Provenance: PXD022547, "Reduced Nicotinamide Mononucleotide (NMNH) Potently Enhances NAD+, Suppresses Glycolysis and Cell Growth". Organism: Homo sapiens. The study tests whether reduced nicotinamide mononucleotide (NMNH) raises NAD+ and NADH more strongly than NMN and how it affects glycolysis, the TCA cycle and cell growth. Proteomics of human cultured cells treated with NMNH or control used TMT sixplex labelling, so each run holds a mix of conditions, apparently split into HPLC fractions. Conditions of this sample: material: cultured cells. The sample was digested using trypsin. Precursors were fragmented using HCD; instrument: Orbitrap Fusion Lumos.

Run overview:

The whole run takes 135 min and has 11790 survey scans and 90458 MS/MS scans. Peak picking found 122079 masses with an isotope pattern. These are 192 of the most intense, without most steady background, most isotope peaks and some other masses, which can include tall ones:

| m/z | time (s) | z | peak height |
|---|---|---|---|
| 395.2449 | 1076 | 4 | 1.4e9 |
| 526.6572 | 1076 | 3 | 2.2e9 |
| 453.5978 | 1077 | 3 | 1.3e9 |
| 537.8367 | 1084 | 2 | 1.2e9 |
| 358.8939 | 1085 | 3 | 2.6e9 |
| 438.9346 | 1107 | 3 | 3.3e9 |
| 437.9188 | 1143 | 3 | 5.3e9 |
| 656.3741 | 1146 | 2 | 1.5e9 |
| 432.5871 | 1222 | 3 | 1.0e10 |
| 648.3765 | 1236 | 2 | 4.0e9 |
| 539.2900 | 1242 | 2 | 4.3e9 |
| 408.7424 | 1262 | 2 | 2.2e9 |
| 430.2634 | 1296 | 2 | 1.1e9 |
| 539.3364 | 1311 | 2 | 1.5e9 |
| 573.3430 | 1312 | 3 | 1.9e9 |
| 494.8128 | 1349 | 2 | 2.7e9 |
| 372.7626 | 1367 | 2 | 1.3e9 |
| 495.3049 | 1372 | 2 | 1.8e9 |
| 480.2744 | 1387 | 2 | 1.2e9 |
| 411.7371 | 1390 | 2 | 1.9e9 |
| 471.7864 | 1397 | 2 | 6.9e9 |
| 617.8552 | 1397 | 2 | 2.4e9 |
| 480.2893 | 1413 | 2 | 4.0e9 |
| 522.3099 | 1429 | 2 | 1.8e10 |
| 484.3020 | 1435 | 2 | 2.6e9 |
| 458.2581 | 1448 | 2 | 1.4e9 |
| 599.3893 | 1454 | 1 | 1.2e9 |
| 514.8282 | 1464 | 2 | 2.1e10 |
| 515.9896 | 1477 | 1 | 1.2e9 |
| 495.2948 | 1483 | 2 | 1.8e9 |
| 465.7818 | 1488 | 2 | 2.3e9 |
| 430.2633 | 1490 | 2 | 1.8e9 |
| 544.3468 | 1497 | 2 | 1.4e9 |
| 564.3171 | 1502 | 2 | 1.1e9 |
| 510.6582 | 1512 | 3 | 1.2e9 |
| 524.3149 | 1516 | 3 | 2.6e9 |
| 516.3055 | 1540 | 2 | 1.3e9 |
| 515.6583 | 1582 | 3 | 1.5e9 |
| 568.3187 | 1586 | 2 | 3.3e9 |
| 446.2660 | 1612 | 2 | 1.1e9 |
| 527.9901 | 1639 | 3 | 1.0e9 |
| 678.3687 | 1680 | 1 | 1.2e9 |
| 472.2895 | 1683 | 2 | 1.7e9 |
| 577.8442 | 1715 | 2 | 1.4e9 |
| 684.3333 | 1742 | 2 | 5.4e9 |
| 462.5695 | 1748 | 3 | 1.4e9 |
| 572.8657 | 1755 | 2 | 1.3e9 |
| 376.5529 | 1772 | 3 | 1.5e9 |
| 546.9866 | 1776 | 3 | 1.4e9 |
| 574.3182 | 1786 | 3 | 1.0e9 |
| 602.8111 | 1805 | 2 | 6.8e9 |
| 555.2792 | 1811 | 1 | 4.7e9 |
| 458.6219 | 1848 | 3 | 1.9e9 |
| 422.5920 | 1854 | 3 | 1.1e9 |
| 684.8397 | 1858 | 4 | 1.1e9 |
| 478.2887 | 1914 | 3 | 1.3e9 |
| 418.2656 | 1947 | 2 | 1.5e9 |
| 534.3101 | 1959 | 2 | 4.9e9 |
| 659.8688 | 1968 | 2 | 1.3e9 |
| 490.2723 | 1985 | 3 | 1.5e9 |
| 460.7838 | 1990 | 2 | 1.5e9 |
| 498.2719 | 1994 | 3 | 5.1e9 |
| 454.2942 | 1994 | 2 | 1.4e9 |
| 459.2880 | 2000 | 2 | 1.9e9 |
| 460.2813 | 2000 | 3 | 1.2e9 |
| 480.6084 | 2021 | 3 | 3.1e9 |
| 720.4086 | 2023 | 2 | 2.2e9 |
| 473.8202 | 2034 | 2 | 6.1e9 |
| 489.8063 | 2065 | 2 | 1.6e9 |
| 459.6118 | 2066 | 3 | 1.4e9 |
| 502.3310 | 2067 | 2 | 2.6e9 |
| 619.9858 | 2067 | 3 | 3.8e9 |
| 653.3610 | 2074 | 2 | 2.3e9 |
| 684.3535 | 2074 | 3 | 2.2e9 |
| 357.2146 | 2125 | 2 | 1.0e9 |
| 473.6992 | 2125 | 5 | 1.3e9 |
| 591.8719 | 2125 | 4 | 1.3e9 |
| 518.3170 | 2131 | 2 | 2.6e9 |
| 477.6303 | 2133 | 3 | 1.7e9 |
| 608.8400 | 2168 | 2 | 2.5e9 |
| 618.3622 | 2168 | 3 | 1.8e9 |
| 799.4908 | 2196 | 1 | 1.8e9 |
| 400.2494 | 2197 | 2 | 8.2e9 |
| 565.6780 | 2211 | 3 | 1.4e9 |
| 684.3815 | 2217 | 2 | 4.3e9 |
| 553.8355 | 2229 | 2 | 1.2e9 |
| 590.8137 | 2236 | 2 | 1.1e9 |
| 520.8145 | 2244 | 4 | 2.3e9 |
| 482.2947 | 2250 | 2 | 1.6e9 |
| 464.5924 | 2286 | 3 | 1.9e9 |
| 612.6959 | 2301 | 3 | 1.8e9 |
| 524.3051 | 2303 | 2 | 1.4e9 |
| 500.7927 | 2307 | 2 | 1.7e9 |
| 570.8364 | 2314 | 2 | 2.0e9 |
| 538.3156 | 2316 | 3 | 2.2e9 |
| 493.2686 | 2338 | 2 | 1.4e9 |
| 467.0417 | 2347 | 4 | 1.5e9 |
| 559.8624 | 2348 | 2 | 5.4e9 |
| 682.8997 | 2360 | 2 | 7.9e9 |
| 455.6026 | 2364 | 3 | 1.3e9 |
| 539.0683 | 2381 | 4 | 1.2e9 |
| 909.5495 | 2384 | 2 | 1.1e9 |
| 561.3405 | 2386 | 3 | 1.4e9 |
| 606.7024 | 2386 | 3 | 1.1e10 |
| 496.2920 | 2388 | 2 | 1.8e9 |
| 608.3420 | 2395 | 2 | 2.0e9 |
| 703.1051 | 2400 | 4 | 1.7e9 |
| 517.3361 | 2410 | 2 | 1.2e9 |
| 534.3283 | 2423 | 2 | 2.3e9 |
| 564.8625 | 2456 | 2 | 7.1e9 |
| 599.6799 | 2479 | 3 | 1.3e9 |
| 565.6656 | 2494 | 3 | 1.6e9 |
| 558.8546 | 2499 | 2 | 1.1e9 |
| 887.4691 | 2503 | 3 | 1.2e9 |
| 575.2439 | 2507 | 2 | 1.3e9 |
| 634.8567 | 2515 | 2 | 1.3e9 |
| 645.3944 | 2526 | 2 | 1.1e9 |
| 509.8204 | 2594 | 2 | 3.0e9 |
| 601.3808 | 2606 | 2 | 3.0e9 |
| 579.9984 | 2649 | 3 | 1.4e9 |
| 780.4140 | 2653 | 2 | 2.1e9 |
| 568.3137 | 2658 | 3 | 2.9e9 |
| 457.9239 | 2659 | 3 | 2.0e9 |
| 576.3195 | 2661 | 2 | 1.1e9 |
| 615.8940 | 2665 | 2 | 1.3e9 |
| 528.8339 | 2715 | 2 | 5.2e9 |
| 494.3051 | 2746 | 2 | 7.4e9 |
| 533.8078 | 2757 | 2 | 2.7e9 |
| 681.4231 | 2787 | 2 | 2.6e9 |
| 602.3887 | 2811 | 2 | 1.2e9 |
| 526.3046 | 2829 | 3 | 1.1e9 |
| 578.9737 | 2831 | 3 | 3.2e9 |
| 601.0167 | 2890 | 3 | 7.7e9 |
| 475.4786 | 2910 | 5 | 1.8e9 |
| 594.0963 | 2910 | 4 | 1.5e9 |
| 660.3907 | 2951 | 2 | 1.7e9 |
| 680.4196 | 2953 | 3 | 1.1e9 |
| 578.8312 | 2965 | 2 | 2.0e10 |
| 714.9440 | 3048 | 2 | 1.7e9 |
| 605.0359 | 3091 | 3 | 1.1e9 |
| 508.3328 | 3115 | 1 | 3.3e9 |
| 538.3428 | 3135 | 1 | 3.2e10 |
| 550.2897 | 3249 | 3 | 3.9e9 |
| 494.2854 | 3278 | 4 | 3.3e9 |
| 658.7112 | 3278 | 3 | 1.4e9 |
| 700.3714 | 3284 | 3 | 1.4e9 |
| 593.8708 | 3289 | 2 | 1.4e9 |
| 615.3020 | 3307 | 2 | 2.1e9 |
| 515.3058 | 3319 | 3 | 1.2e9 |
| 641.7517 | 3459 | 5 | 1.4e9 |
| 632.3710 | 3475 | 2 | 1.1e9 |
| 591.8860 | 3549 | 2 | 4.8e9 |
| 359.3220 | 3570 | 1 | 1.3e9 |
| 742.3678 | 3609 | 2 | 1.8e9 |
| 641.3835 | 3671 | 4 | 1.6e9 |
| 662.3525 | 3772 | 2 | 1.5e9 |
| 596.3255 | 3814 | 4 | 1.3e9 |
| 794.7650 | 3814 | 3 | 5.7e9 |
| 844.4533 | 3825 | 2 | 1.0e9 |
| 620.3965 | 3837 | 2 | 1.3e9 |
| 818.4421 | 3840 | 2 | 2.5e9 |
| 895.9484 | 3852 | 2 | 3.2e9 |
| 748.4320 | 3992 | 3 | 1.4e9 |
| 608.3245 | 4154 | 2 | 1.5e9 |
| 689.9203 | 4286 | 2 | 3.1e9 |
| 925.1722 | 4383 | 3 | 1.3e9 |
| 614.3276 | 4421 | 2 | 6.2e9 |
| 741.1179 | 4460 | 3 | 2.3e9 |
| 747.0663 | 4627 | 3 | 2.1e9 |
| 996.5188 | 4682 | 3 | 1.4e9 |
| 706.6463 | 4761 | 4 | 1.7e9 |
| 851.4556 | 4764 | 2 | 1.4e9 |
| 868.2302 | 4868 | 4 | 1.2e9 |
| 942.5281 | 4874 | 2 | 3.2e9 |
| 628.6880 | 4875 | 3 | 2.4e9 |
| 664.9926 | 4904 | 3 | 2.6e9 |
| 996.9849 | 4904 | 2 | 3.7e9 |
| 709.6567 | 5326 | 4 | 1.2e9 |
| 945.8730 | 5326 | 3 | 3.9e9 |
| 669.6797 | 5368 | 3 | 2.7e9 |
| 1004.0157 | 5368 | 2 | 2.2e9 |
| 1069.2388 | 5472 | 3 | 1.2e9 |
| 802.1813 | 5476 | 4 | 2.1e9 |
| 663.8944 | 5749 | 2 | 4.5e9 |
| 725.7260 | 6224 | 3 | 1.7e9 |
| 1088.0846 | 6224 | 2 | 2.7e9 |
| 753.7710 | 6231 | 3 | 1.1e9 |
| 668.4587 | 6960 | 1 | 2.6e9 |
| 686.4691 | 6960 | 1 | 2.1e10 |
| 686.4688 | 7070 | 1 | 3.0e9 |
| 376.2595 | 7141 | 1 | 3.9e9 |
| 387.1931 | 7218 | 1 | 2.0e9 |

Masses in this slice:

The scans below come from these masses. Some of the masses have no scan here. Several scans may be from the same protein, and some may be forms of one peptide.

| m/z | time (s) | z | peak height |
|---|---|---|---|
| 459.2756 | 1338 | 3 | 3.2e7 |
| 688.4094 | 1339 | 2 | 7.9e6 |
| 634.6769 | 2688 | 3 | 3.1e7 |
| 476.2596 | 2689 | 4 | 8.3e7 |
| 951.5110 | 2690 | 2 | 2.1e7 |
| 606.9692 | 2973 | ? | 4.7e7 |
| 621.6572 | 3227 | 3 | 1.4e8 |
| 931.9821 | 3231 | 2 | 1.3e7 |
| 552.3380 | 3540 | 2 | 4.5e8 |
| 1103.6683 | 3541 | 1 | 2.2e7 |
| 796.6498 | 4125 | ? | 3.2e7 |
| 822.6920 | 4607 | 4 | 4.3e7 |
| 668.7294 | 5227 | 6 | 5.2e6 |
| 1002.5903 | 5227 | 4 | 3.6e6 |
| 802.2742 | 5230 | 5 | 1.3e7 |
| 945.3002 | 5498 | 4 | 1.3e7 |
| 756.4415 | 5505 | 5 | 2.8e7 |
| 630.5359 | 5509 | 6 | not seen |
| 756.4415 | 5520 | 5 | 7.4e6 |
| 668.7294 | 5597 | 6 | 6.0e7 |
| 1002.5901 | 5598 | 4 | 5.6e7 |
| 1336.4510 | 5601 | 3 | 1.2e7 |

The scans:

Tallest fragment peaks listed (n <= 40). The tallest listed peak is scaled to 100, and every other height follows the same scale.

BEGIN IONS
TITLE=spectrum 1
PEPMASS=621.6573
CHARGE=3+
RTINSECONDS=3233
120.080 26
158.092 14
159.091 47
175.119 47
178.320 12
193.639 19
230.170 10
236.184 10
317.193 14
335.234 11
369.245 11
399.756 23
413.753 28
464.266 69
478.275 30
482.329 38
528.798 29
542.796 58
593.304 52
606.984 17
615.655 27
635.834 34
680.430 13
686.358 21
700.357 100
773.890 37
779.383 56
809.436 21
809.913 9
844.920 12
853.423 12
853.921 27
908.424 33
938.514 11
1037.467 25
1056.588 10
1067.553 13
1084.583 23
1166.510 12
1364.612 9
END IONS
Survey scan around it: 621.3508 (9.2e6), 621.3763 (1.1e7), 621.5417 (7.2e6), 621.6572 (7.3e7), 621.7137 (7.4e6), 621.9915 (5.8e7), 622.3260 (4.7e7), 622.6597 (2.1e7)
Peptide candidates:
#1 (tmt)-RLPTEEEWEFAAR (near certain)
Fragment annotation:
700.36 b9++
464.27 y4
542.80 b7++
779.38 y6
593.30 y5
175.12 y1
159.09 imm W
482.33 b2-NH3
773.89 b10++
635.83 b8++
908.42 y7
478.28 b6++
413.75 b5++
615.66 precursor-H2O+++
120.08 imm F
1037.47 y8
1084.58 b7
193.64 b1++
317.19 y3
158.09 y1-NH3
680.43 b4-NH3
1067.55 b7-NH3
1166.51 y9
844.92 b12++
938.51 b6-NH3
1056.59 a7
230.17 cleaved tag
1364.61 y11

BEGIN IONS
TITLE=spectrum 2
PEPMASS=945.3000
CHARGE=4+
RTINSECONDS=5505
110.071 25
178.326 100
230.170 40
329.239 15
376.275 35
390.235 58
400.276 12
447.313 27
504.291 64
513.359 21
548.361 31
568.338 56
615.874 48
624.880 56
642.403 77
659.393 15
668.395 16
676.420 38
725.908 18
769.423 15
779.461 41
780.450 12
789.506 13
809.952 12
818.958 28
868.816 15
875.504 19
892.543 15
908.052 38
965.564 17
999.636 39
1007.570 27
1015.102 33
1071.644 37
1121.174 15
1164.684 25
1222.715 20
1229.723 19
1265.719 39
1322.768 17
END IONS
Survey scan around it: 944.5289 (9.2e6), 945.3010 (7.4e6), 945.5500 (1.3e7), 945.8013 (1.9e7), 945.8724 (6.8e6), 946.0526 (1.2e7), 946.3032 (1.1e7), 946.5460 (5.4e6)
Peptide candidates:
#1 VAIEHLDK(tmt)ISDSVLVDIK(tmt)DTEPLIQTAK(tmt) (near certain)
Fragment annotation:
624.88 b9++
568.34 b8++
615.87 b9-H2O++
230.17 cleaved tag
1265.72 y19++
999.64 y7
676.42 y4
908.05 y12++
1071.64 y15++
376.28 y1
1015.10 y14++
548.36 y3
818.96 b13++
447.31 y2
110.07 imm H
1164.68 y17++
875.50 b14++
1229.72 y9
725.91 b11++
965.56 y13++
668.40 b10++
769.42 b12++
659.39 y4-NH3
1121.17 y16++
789.51 y5
809.95 b13-H2O++

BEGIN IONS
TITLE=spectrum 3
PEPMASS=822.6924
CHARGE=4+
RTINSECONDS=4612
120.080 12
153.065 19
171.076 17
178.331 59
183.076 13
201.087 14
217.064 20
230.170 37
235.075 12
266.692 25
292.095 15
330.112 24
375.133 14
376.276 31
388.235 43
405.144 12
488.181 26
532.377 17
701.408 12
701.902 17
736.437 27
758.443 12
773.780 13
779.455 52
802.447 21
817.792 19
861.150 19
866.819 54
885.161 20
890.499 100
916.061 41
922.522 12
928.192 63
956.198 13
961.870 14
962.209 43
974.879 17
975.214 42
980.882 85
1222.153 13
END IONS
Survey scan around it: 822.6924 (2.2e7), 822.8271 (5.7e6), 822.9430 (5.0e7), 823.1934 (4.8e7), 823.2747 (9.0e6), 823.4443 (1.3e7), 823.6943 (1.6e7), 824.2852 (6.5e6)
Peptide candidates:
#1 (ac)-ASM(ox)GTLAFDEYGRPFLIIK(tmt)DQDRK(tmt) (near certain)
Fragment annotation:
980.88 y21+++
928.19 y19+++
866.82 y17+++
779.46 y15+++
388.24 y4++
962.21 y20+++ M+1
916.06 y11++
230.17 cleaved tag
376.28 y1
736.44 y14+++
488.18 b5-H2O
266.69 y2++
330.11 b3-H2O
217.06 int. SM(ox)-H2O
817.79 y16+++
532.38 y2
292.10 int. SM(ox)G
201.09 b2
961.87 y20+++
183.08 b2-H2O
120.08 imm F
235.08 int. SM(ox)
758.44 y4-NH3
405.14 b4

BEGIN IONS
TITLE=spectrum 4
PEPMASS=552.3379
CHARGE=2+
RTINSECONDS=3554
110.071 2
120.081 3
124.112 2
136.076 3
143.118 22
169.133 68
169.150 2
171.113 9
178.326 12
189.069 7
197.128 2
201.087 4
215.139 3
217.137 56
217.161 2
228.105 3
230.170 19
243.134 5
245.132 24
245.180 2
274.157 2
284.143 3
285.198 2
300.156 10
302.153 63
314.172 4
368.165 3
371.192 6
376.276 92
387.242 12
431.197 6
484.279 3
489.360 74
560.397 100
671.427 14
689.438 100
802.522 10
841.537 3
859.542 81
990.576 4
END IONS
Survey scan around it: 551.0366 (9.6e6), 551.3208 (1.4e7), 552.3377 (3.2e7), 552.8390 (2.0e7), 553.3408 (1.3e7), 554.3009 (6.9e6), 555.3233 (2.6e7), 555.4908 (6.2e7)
Peptide candidates:
#1 LMGLEALK(tmt) (near certain)
Fragment annotation:
560.40 y3
689.44 y4
376.28 y1
859.54 y6
489.36 y2
302.15 b3
217.14 a2
245.13 b2
143.12 int. GL-CO
230.17 cleaved tag
671.43 y4-H2O
802.52 y5
300.16 int. GLE
171.11 int. GL
189.07 int. MG
371.19 int. GLEA
431.20 int. MGLE
243.13 int. LE
314.17 int. LEA
990.58 y7
201.09 int. EA
841.54 y6-H2O
284.14 b3-H2O
215.14 int. LE-CO
274.16 a3

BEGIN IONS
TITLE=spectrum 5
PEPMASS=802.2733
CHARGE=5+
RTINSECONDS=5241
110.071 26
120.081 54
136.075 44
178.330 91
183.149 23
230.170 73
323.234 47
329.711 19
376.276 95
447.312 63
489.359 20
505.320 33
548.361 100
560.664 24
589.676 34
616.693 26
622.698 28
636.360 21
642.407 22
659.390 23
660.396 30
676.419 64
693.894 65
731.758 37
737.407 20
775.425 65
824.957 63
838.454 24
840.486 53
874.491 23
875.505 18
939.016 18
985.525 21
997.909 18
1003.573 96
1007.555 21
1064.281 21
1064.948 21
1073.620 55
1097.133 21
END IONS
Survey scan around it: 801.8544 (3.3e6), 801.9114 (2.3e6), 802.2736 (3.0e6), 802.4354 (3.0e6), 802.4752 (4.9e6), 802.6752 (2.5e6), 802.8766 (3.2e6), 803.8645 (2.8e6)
Relative to scan 2, this peptide measures about 229.16 Da heavier. Shared peaks include scan 2's y1, y2, y3 and y4. Moved by the same mass, divided by the ion's charge: that scan's b11++ to 840.49.
Peptide candidates:
#1 (tmt)-VAIEHLDK(tmt)ISDSVLVDIK(tmt)DTEPLIQTAK(tmt) (very likely)
Fragment annotation:
548.36 y3
1003.57 b21+++
376.28 y1
230.17 cleaved tag
676.42 y4
447.31 y2
1073.62 b23+++
840.49 b11++
731.76 b16+++
589.68 b12+++
660.40 b14+++
622.70 b13+++
110.07 imm H
560.66 b11+++
659.39 y4-NH3
642.41 b4
1097.13 b16++
329.71 y4-H2O++
875.51 b12-NH3++

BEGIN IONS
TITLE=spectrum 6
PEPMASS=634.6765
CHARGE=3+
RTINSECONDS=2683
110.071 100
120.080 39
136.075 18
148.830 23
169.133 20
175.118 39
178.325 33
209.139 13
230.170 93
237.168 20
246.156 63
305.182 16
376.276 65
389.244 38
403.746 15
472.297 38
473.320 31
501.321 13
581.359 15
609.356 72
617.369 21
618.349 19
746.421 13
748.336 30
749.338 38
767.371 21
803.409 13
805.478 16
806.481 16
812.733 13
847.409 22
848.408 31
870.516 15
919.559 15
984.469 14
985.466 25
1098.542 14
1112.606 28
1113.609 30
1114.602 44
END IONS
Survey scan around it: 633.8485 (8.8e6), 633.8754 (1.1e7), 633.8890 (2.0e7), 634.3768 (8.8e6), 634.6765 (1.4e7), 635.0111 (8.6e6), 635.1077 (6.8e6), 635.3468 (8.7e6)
Peptide candidates:
#1 (tmt)-LEHPVLHVSWNDAR (near certain)
Fragment annotation:
110.07 imm H
230.17 cleaved tag
609.36 b3
246.16 y2
175.12 y1
472.30 b2
748.34 y6
847.41 y7
806.48 b5 M+1
805.48 b5
305.18 b3++
581.36 a3
984.47 y8

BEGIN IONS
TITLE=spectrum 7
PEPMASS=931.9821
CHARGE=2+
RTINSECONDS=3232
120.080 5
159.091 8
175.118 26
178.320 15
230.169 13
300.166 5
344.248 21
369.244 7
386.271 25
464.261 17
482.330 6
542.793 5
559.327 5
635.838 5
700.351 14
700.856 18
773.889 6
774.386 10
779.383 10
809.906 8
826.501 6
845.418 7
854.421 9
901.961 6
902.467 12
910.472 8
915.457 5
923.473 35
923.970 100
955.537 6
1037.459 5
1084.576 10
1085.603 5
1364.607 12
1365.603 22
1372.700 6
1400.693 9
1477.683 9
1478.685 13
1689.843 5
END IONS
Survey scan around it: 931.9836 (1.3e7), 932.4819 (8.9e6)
The same neutral mass as scan 1, at another charge and at about the same time. Recurring here: scan 1's b8++, b9++, b10++, y1, y4, y6, y8 and y11.
Peptide candidates:
#1 (tmt)-RLPTEEEWEFAAR (near certain)
Fragment annotation:
923.47 precursor-NH3++
175.12 y1
386.27 b1
700.86 b9++ M+1
464.26 y4
700.35 b9++
230.17 cleaved tag
1478.69 y12 M+1
1364.61 y11
779.38 y6
774.39 b10++ M+1
1084.58 b7
1477.68 y12
159.09 imm W
482.33 b2-NH3
773.89 b10++
826.50 b5
955.54 b6
635.84 b8++
1037.46 y8
300.17 y3-NH3
542.79 b7++
120.08 imm F

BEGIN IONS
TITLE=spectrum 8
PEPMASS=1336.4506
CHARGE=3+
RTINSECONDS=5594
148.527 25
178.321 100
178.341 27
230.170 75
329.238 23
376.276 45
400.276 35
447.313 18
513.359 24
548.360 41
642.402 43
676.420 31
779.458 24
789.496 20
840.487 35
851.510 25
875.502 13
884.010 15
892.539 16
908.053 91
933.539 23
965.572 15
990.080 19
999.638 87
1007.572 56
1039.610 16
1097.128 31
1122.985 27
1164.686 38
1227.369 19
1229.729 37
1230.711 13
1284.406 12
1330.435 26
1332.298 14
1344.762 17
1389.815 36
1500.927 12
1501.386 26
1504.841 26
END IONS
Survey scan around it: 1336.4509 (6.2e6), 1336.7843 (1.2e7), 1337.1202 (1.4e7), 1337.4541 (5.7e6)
Same neutral mass as scan 5, in a different charge state, but 6 min later. Recurring here: that scan's b4, b11++, b16++, y1, y2, y3 and y4.
Peptide candidates:
#1 (tmt)-VAIEHLDK(tmt)ISDSVLVDIK(tmt)DTEPLIQTAK(tmt) (near certain)
Fragment annotation:
908.05 y12++
999.64 y7
230.17 cleaved tag
1007.57 b7
376.28 y1
642.40 b4
548.36 y3
1164.69 y17++
1229.73 y9
1389.82 b19++
400.28 b2
840.49 b11++
1097.13 b16++
676.42 y4
851.51 y11++
513.36 b3
779.46 b5
329.24 b1
933.54 b13++
789.50 y5
990.08 b14++
447.31 y2
1344.76 y10
892.54 b6
1039.61 b15++
884.01 b12++
965.57 y13++
1332.30 b18++

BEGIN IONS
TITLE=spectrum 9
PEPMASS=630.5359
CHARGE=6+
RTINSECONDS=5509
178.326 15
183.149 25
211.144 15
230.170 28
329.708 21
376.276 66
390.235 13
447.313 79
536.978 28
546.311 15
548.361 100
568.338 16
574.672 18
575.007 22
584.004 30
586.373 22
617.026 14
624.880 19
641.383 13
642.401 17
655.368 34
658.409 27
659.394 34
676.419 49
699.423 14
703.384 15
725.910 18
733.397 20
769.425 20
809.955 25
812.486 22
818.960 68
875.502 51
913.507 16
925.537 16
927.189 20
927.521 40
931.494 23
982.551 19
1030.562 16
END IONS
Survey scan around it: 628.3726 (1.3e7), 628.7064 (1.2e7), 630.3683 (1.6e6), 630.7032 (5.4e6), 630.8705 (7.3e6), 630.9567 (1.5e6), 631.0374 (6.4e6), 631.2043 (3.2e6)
The same neutral mass as scan 2, at another charge and at about the same time. Recurring here: that scan's b11++, b12++, b13++, b14++, y1, y2, y3 and y4.
Peptide candidates:
#1 VAIEHLDK(tmt)ISDSVLVDIK(tmt)DTEPLIQTAK(tmt) (very likely)
Fragment annotation:
548.36 y3
447.31 y2
818.96 b13++
376.28 y1
875.50 b14++
676.42 y4
927.52 b21+++ M+1
659.39 y4-NH3
655.37 b16+++
584.00 b14+++
230.17 cleaved tag
658.41 y4-H2O
809.96 b13-H2O++
183.15 int. PL-CO
586.37 int. LDK(tmt)
329.71 y4-H2O++
769.43 b12++
927.19 b21+++
624.88 b9++
982.55 b16++
725.91 b11++
568.34 b8++
546.31 b13+++
703.38 int. K(tmt)DTE
211.14 int. PL
617.03 b15+++

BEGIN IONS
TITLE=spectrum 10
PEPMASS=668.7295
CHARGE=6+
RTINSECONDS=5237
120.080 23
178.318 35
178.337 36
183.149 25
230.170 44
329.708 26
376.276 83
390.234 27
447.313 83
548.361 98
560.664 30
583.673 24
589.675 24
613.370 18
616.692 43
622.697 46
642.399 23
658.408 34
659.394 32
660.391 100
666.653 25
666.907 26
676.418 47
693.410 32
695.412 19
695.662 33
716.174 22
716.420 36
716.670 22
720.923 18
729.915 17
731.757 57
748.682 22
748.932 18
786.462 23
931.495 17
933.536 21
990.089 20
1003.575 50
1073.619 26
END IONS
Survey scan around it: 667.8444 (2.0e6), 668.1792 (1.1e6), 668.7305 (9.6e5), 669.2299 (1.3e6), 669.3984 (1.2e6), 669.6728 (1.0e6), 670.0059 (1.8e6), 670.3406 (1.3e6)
Same neutral mass as scan 5, in a different charge state and at about the same time. The peaks in common include scan 5's b14+++, b16+++, b21+++, b23+++, y1, y2, y3 and y4.
Peptide candidates:
#1 (tmt)-VAIEHLDK(tmt)ISDSVLVDIK(tmt)DTEPLIQTAK(tmt) (near certain)
Fragment annotation:
660.39 b14+++
548.36 y3
447.31 y2
376.28 y1
731.76 b16+++
1003.58 b21+++
676.42 y4
622.70 b13+++
230.17 cleaved tag
658.41 y4-H2O
659.39 y4-NH3
693.41 b15+++
560.66 b11+++
390.23 b5++
1073.62 b23+++
329.71 y4-H2O++
589.68 b12+++
642.40 b4
933.54 b13++
990.09 b14++

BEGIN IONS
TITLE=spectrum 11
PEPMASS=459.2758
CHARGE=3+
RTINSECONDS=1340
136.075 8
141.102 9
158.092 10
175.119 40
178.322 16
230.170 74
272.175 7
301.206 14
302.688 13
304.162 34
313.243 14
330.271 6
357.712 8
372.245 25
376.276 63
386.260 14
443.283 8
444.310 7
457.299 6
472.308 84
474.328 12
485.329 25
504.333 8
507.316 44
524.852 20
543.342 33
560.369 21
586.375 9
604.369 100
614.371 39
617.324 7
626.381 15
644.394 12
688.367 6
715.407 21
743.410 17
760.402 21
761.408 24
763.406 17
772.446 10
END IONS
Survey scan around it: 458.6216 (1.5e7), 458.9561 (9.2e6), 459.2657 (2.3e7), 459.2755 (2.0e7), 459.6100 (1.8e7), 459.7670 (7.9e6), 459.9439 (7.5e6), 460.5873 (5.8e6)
Peptide candidates:
#1 NK(tmt)ATQPMK(tmt) (near certain)
Fragment annotation:
604.37 y3
472.31 b2
230.17 cleaved tag
376.28 y1
507.32 y2
543.34 b3
715.41 y4-NH3
626.38 b4-H2O
302.69 y3++
644.39 b4
772.45 b5
444.31 a2
272.18 b3++

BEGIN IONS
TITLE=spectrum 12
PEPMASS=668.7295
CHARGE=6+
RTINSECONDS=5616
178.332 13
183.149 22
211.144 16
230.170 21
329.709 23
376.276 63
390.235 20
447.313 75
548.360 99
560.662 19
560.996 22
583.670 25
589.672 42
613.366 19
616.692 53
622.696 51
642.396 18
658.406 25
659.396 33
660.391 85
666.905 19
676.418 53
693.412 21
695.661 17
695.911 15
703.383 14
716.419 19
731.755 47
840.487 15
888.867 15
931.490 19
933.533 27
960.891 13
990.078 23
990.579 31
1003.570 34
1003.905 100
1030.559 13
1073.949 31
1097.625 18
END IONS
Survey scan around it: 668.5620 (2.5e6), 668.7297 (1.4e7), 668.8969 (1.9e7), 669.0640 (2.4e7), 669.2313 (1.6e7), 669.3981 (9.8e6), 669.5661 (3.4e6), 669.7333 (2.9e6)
Same precursor as scan 10, but 6 min later. Recurring here: that scan's b14+++, b15+++, b16+++, b21+++, y1, y2, y3 and y4.
Peptide candidates:
#1 (tmt)-VAIEHLDK(tmt)ISDSVLVDIK(tmt)DTEPLIQTAK(tmt) (very likely)
Fragment annotation:
1003.91 b21+++ M+1
548.36 y3
660.39 b14+++
447.31 y2
376.28 y1
676.42 y4
622.70 b13+++
731.76 b16+++
589.67 b12+++
1003.57 b21+++
659.40 y4-NH3
990.58 b14++ M+1
933.53 b13++
658.41 y4-H2O
329.71 y4-H2O++
990.08 b14++
183.15 int. PL-CO
561.00 b11+++ M+1
693.41 b15+++
230.17 cleaved tag
390.24 b5++
560.66 b11+++
642.40 b4
211.14 int. PL
840.49 b11++
703.38 int. K(tmt)DTE

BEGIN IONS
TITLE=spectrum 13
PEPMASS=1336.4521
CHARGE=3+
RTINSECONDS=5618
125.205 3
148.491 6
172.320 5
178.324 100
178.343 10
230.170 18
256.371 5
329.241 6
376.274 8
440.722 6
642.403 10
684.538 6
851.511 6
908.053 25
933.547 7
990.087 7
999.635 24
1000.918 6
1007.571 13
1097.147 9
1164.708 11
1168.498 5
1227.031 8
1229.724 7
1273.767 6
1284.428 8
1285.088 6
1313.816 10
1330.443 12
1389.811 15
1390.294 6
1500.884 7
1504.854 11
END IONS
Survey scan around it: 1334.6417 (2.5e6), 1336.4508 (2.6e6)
The same neutral mass as scan 10, at another charge, but 6 min later. The peaks in common include scan 10's b4, b13++, b14++ and y1.
Peptide candidates:
#1 (tmt)-VAIEHLDK(tmt)ISDSVLVDIK(tmt)DTEPLIQTAK(tmt) (very likely)
Fragment annotation:
908.05 y12++
999.64 y7
230.17 cleaved tag
1389.81 b19++
1007.57 b7
1330.44 precursor-H2O+++
1164.71 y17++
1504.85 b21++
642.40 b4
1097.15 b16++
376.27 y1
1229.72 y9
990.09 b14++
1500.88 y21++
933.55 b13++
329.24 b1
851.51 y11++

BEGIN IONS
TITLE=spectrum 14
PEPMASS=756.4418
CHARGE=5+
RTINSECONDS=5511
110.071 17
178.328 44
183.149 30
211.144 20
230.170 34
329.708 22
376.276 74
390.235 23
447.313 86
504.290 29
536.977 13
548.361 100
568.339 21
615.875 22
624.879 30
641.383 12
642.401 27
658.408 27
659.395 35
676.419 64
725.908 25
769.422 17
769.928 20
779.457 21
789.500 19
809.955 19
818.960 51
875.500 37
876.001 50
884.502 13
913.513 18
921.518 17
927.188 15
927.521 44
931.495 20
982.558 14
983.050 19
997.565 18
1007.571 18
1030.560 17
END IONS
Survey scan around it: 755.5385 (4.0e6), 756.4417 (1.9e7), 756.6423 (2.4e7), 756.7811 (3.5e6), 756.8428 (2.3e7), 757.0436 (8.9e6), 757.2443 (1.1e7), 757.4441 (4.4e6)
Same neutral mass as scan 9, at another charge and at about the same time. Shared peaks include scan 9's b13++, b14++, b16++, b21+++, y1, y2, y3 and y4.
Peptide candidates:
#1 VAIEHLDK(tmt)ISDSVLVDIK(tmt)DTEPLIQTAK(tmt) (very likely)
Fragment annotation:
548.36 y3
447.31 y2
376.28 y1
676.42 y4
818.96 b13++
876.00 b14++ M+1
927.52 b21+++ M+1
875.50 b14++
659.40 y4-NH3
230.17 cleaved tag
183.15 int. PL-CO
624.88 b9++
658.41 y4-H2O
725.91 b11++
329.71 y4-H2O++
615.88 b9-H2O++
568.34 b8++
769.93 b12++ M+1
211.14 int. PL
809.96 b13-H2O++
789.50 y5
110.07 imm H
769.42 b12++
927.19 b21+++
982.56 b16++

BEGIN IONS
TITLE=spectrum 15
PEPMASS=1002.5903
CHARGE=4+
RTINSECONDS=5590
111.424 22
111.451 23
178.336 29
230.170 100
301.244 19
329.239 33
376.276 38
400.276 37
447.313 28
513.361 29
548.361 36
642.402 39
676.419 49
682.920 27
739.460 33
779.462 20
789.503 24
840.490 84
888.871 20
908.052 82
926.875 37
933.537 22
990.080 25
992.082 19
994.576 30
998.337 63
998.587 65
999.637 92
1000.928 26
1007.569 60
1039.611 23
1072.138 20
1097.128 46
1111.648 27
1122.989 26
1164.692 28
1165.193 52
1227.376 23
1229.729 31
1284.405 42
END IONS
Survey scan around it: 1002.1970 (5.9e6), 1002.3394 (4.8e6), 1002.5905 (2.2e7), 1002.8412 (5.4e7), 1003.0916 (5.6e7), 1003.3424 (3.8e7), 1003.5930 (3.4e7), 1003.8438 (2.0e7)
Same neutral mass as scan 10, at another charge, but 6 min later. Recurring here: scan 10's b4, b13++, b14++, y1, y2, y3 and y4.
Peptide candidates:
#1 (tmt)-VAIEHLDK(tmt)ISDSVLVDIK(tmt)DTEPLIQTAK(tmt) (near certain)
Fragment annotation:
230.17 cleaved tag
999.64 y7
840.49 b11++
908.05 y12++
998.59 precursor-NH3++++ M+1
998.34 precursor-NH3++++
1007.57 b7
1165.19 y17++ M+1
676.42 y4
1097.13 b16++
642.40 b4
376.28 y1
926.88 b19+++
400.28 b2
548.36 y3
329.24 b1
739.46 b9++
1229.73 y9
513.36 b3
1164.69 y17++
447.31 y2
682.92 b8++
1111.65 y8-NH3
1000.93 y21+++
990.08 b14++
789.50 y5
1039.61 b15++
933.54 b13++
779.46 b5
301.24 a1

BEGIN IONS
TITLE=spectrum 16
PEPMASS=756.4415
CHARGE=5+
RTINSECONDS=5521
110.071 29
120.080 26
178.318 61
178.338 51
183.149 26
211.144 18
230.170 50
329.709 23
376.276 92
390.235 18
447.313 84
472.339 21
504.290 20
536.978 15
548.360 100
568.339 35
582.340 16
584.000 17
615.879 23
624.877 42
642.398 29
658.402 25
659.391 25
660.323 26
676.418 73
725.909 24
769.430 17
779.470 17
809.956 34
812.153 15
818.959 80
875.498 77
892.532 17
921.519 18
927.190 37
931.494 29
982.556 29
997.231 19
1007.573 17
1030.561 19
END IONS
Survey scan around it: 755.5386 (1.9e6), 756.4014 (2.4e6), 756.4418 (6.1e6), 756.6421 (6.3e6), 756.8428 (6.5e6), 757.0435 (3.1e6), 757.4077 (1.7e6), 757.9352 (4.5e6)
Same neutral mass as scan 2, in a different charge state and at about the same time. The peaks in common include scan 2's b11++, b12++, b13++, b14++, y1, y2, y3 and y4.
Peptide candidates:
#1 VAIEHLDK(tmt)ISDSVLVDIK(tmt)DTEPLIQTAK(tmt) (near certain)
Fragment annotation:
548.36 y3
376.28 y1
447.31 y2
818.96 b13++
875.50 b14++
676.42 y4
230.17 cleaved tag
624.88 b9++
927.19 b21+++
568.34 b8++
809.96 b13-H2O++
982.56 b16++
110.07 imm H
183.15 int. PL-CO
659.39 y4-NH3
658.40 y4-H2O
725.91 b11++
329.71 y4-H2O++
615.88 b9-H2O++
997.23 b23+++
211.14 int. PL
769.43 b12++
584.00 b14+++
812.15 b18+++

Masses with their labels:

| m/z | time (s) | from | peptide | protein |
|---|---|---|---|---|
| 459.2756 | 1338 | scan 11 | NK(tmt)ATQPMK(tmt) | SUMF2 |
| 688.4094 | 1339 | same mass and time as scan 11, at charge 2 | NK(tmt)ATQPMK(tmt) | SUMF2 |
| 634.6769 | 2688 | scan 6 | (tmt)-LEHPVLHVSWNDAR | SUMF2 |
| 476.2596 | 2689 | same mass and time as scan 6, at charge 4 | (tmt)-LEHPVLHVSWNDAR | SUMF2 |
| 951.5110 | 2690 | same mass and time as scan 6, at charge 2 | (tmt)-LEHPVLHVSWNDAR | SUMF2 |
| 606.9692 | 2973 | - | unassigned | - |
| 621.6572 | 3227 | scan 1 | (tmt)-RLPTEEEWEFAAR | SUMF2 |
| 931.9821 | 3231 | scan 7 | (tmt)-RLPTEEEWEFAAR | SUMF2 |
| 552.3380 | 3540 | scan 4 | LMGLEALK(tmt) | CCT5 |
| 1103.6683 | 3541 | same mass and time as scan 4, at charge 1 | LMGLEALK(tmt) | CCT5 |
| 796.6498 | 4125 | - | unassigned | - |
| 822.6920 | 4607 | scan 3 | (ac)-ASM(ox)GTLAFDEYGRPFLIIK(tmt)DQDRK(tmt) | CCT5 |
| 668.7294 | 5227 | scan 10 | (tmt)-VAIEHLDK(tmt)ISDSVLVDIK(tmt)DTEPLIQTAK(tmt) | CCT5 |
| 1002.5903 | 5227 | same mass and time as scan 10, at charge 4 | (tmt)-VAIEHLDK(tmt)ISDSVLVDIK(tmt)DTEPLIQTAK(tmt) | CCT5 |
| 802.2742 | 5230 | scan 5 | (tmt)-VAIEHLDK(tmt)ISDSVLVDIK(tmt)DTEPLIQTAK(tmt) | CCT5 |
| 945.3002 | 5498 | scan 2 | VAIEHLDK(tmt)ISDSVLVDIK(tmt)DTEPLIQTAK(tmt) | CCT5 |
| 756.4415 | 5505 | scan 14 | VAIEHLDK(tmt)ISDSVLVDIK(tmt)DTEPLIQTAK(tmt) | CCT5 |
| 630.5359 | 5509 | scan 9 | VAIEHLDK(tmt)ISDSVLVDIK(tmt)DTEPLIQTAK(tmt) | CCT5 |
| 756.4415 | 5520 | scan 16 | VAIEHLDK(tmt)ISDSVLVDIK(tmt)DTEPLIQTAK(tmt) | CCT5 |
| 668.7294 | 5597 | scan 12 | (tmt)-VAIEHLDK(tmt)ISDSVLVDIK(tmt)DTEPLIQTAK(tmt) | CCT5 |
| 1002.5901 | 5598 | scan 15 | (tmt)-VAIEHLDK(tmt)ISDSVLVDIK(tmt)DTEPLIQTAK(tmt) | CCT5 |
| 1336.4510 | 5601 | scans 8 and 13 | (tmt)-VAIEHLDK(tmt)ISDSVLVDIK(tmt)DTEPLIQTAK(tmt) | CCT5 |

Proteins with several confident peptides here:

- Scans 1, 6, 7 and 11: 3 peptides of Inactive C-alpha-formylglycine-generating enzyme 2 (SUMF2, Q8NBJ7). These scans cover residues 106-113, 140-153 and 162-174 of its 301 residues.
- Scans 2, 3, 4, 5, 8, 9, 10, 12, 13, 14, 15 and 16: 3 peptides of T-complex protein 1 subunit epsilon (CCT5, P48643). These scans cover residues 2-25, 28-35 and 143-170 of its 541 residues.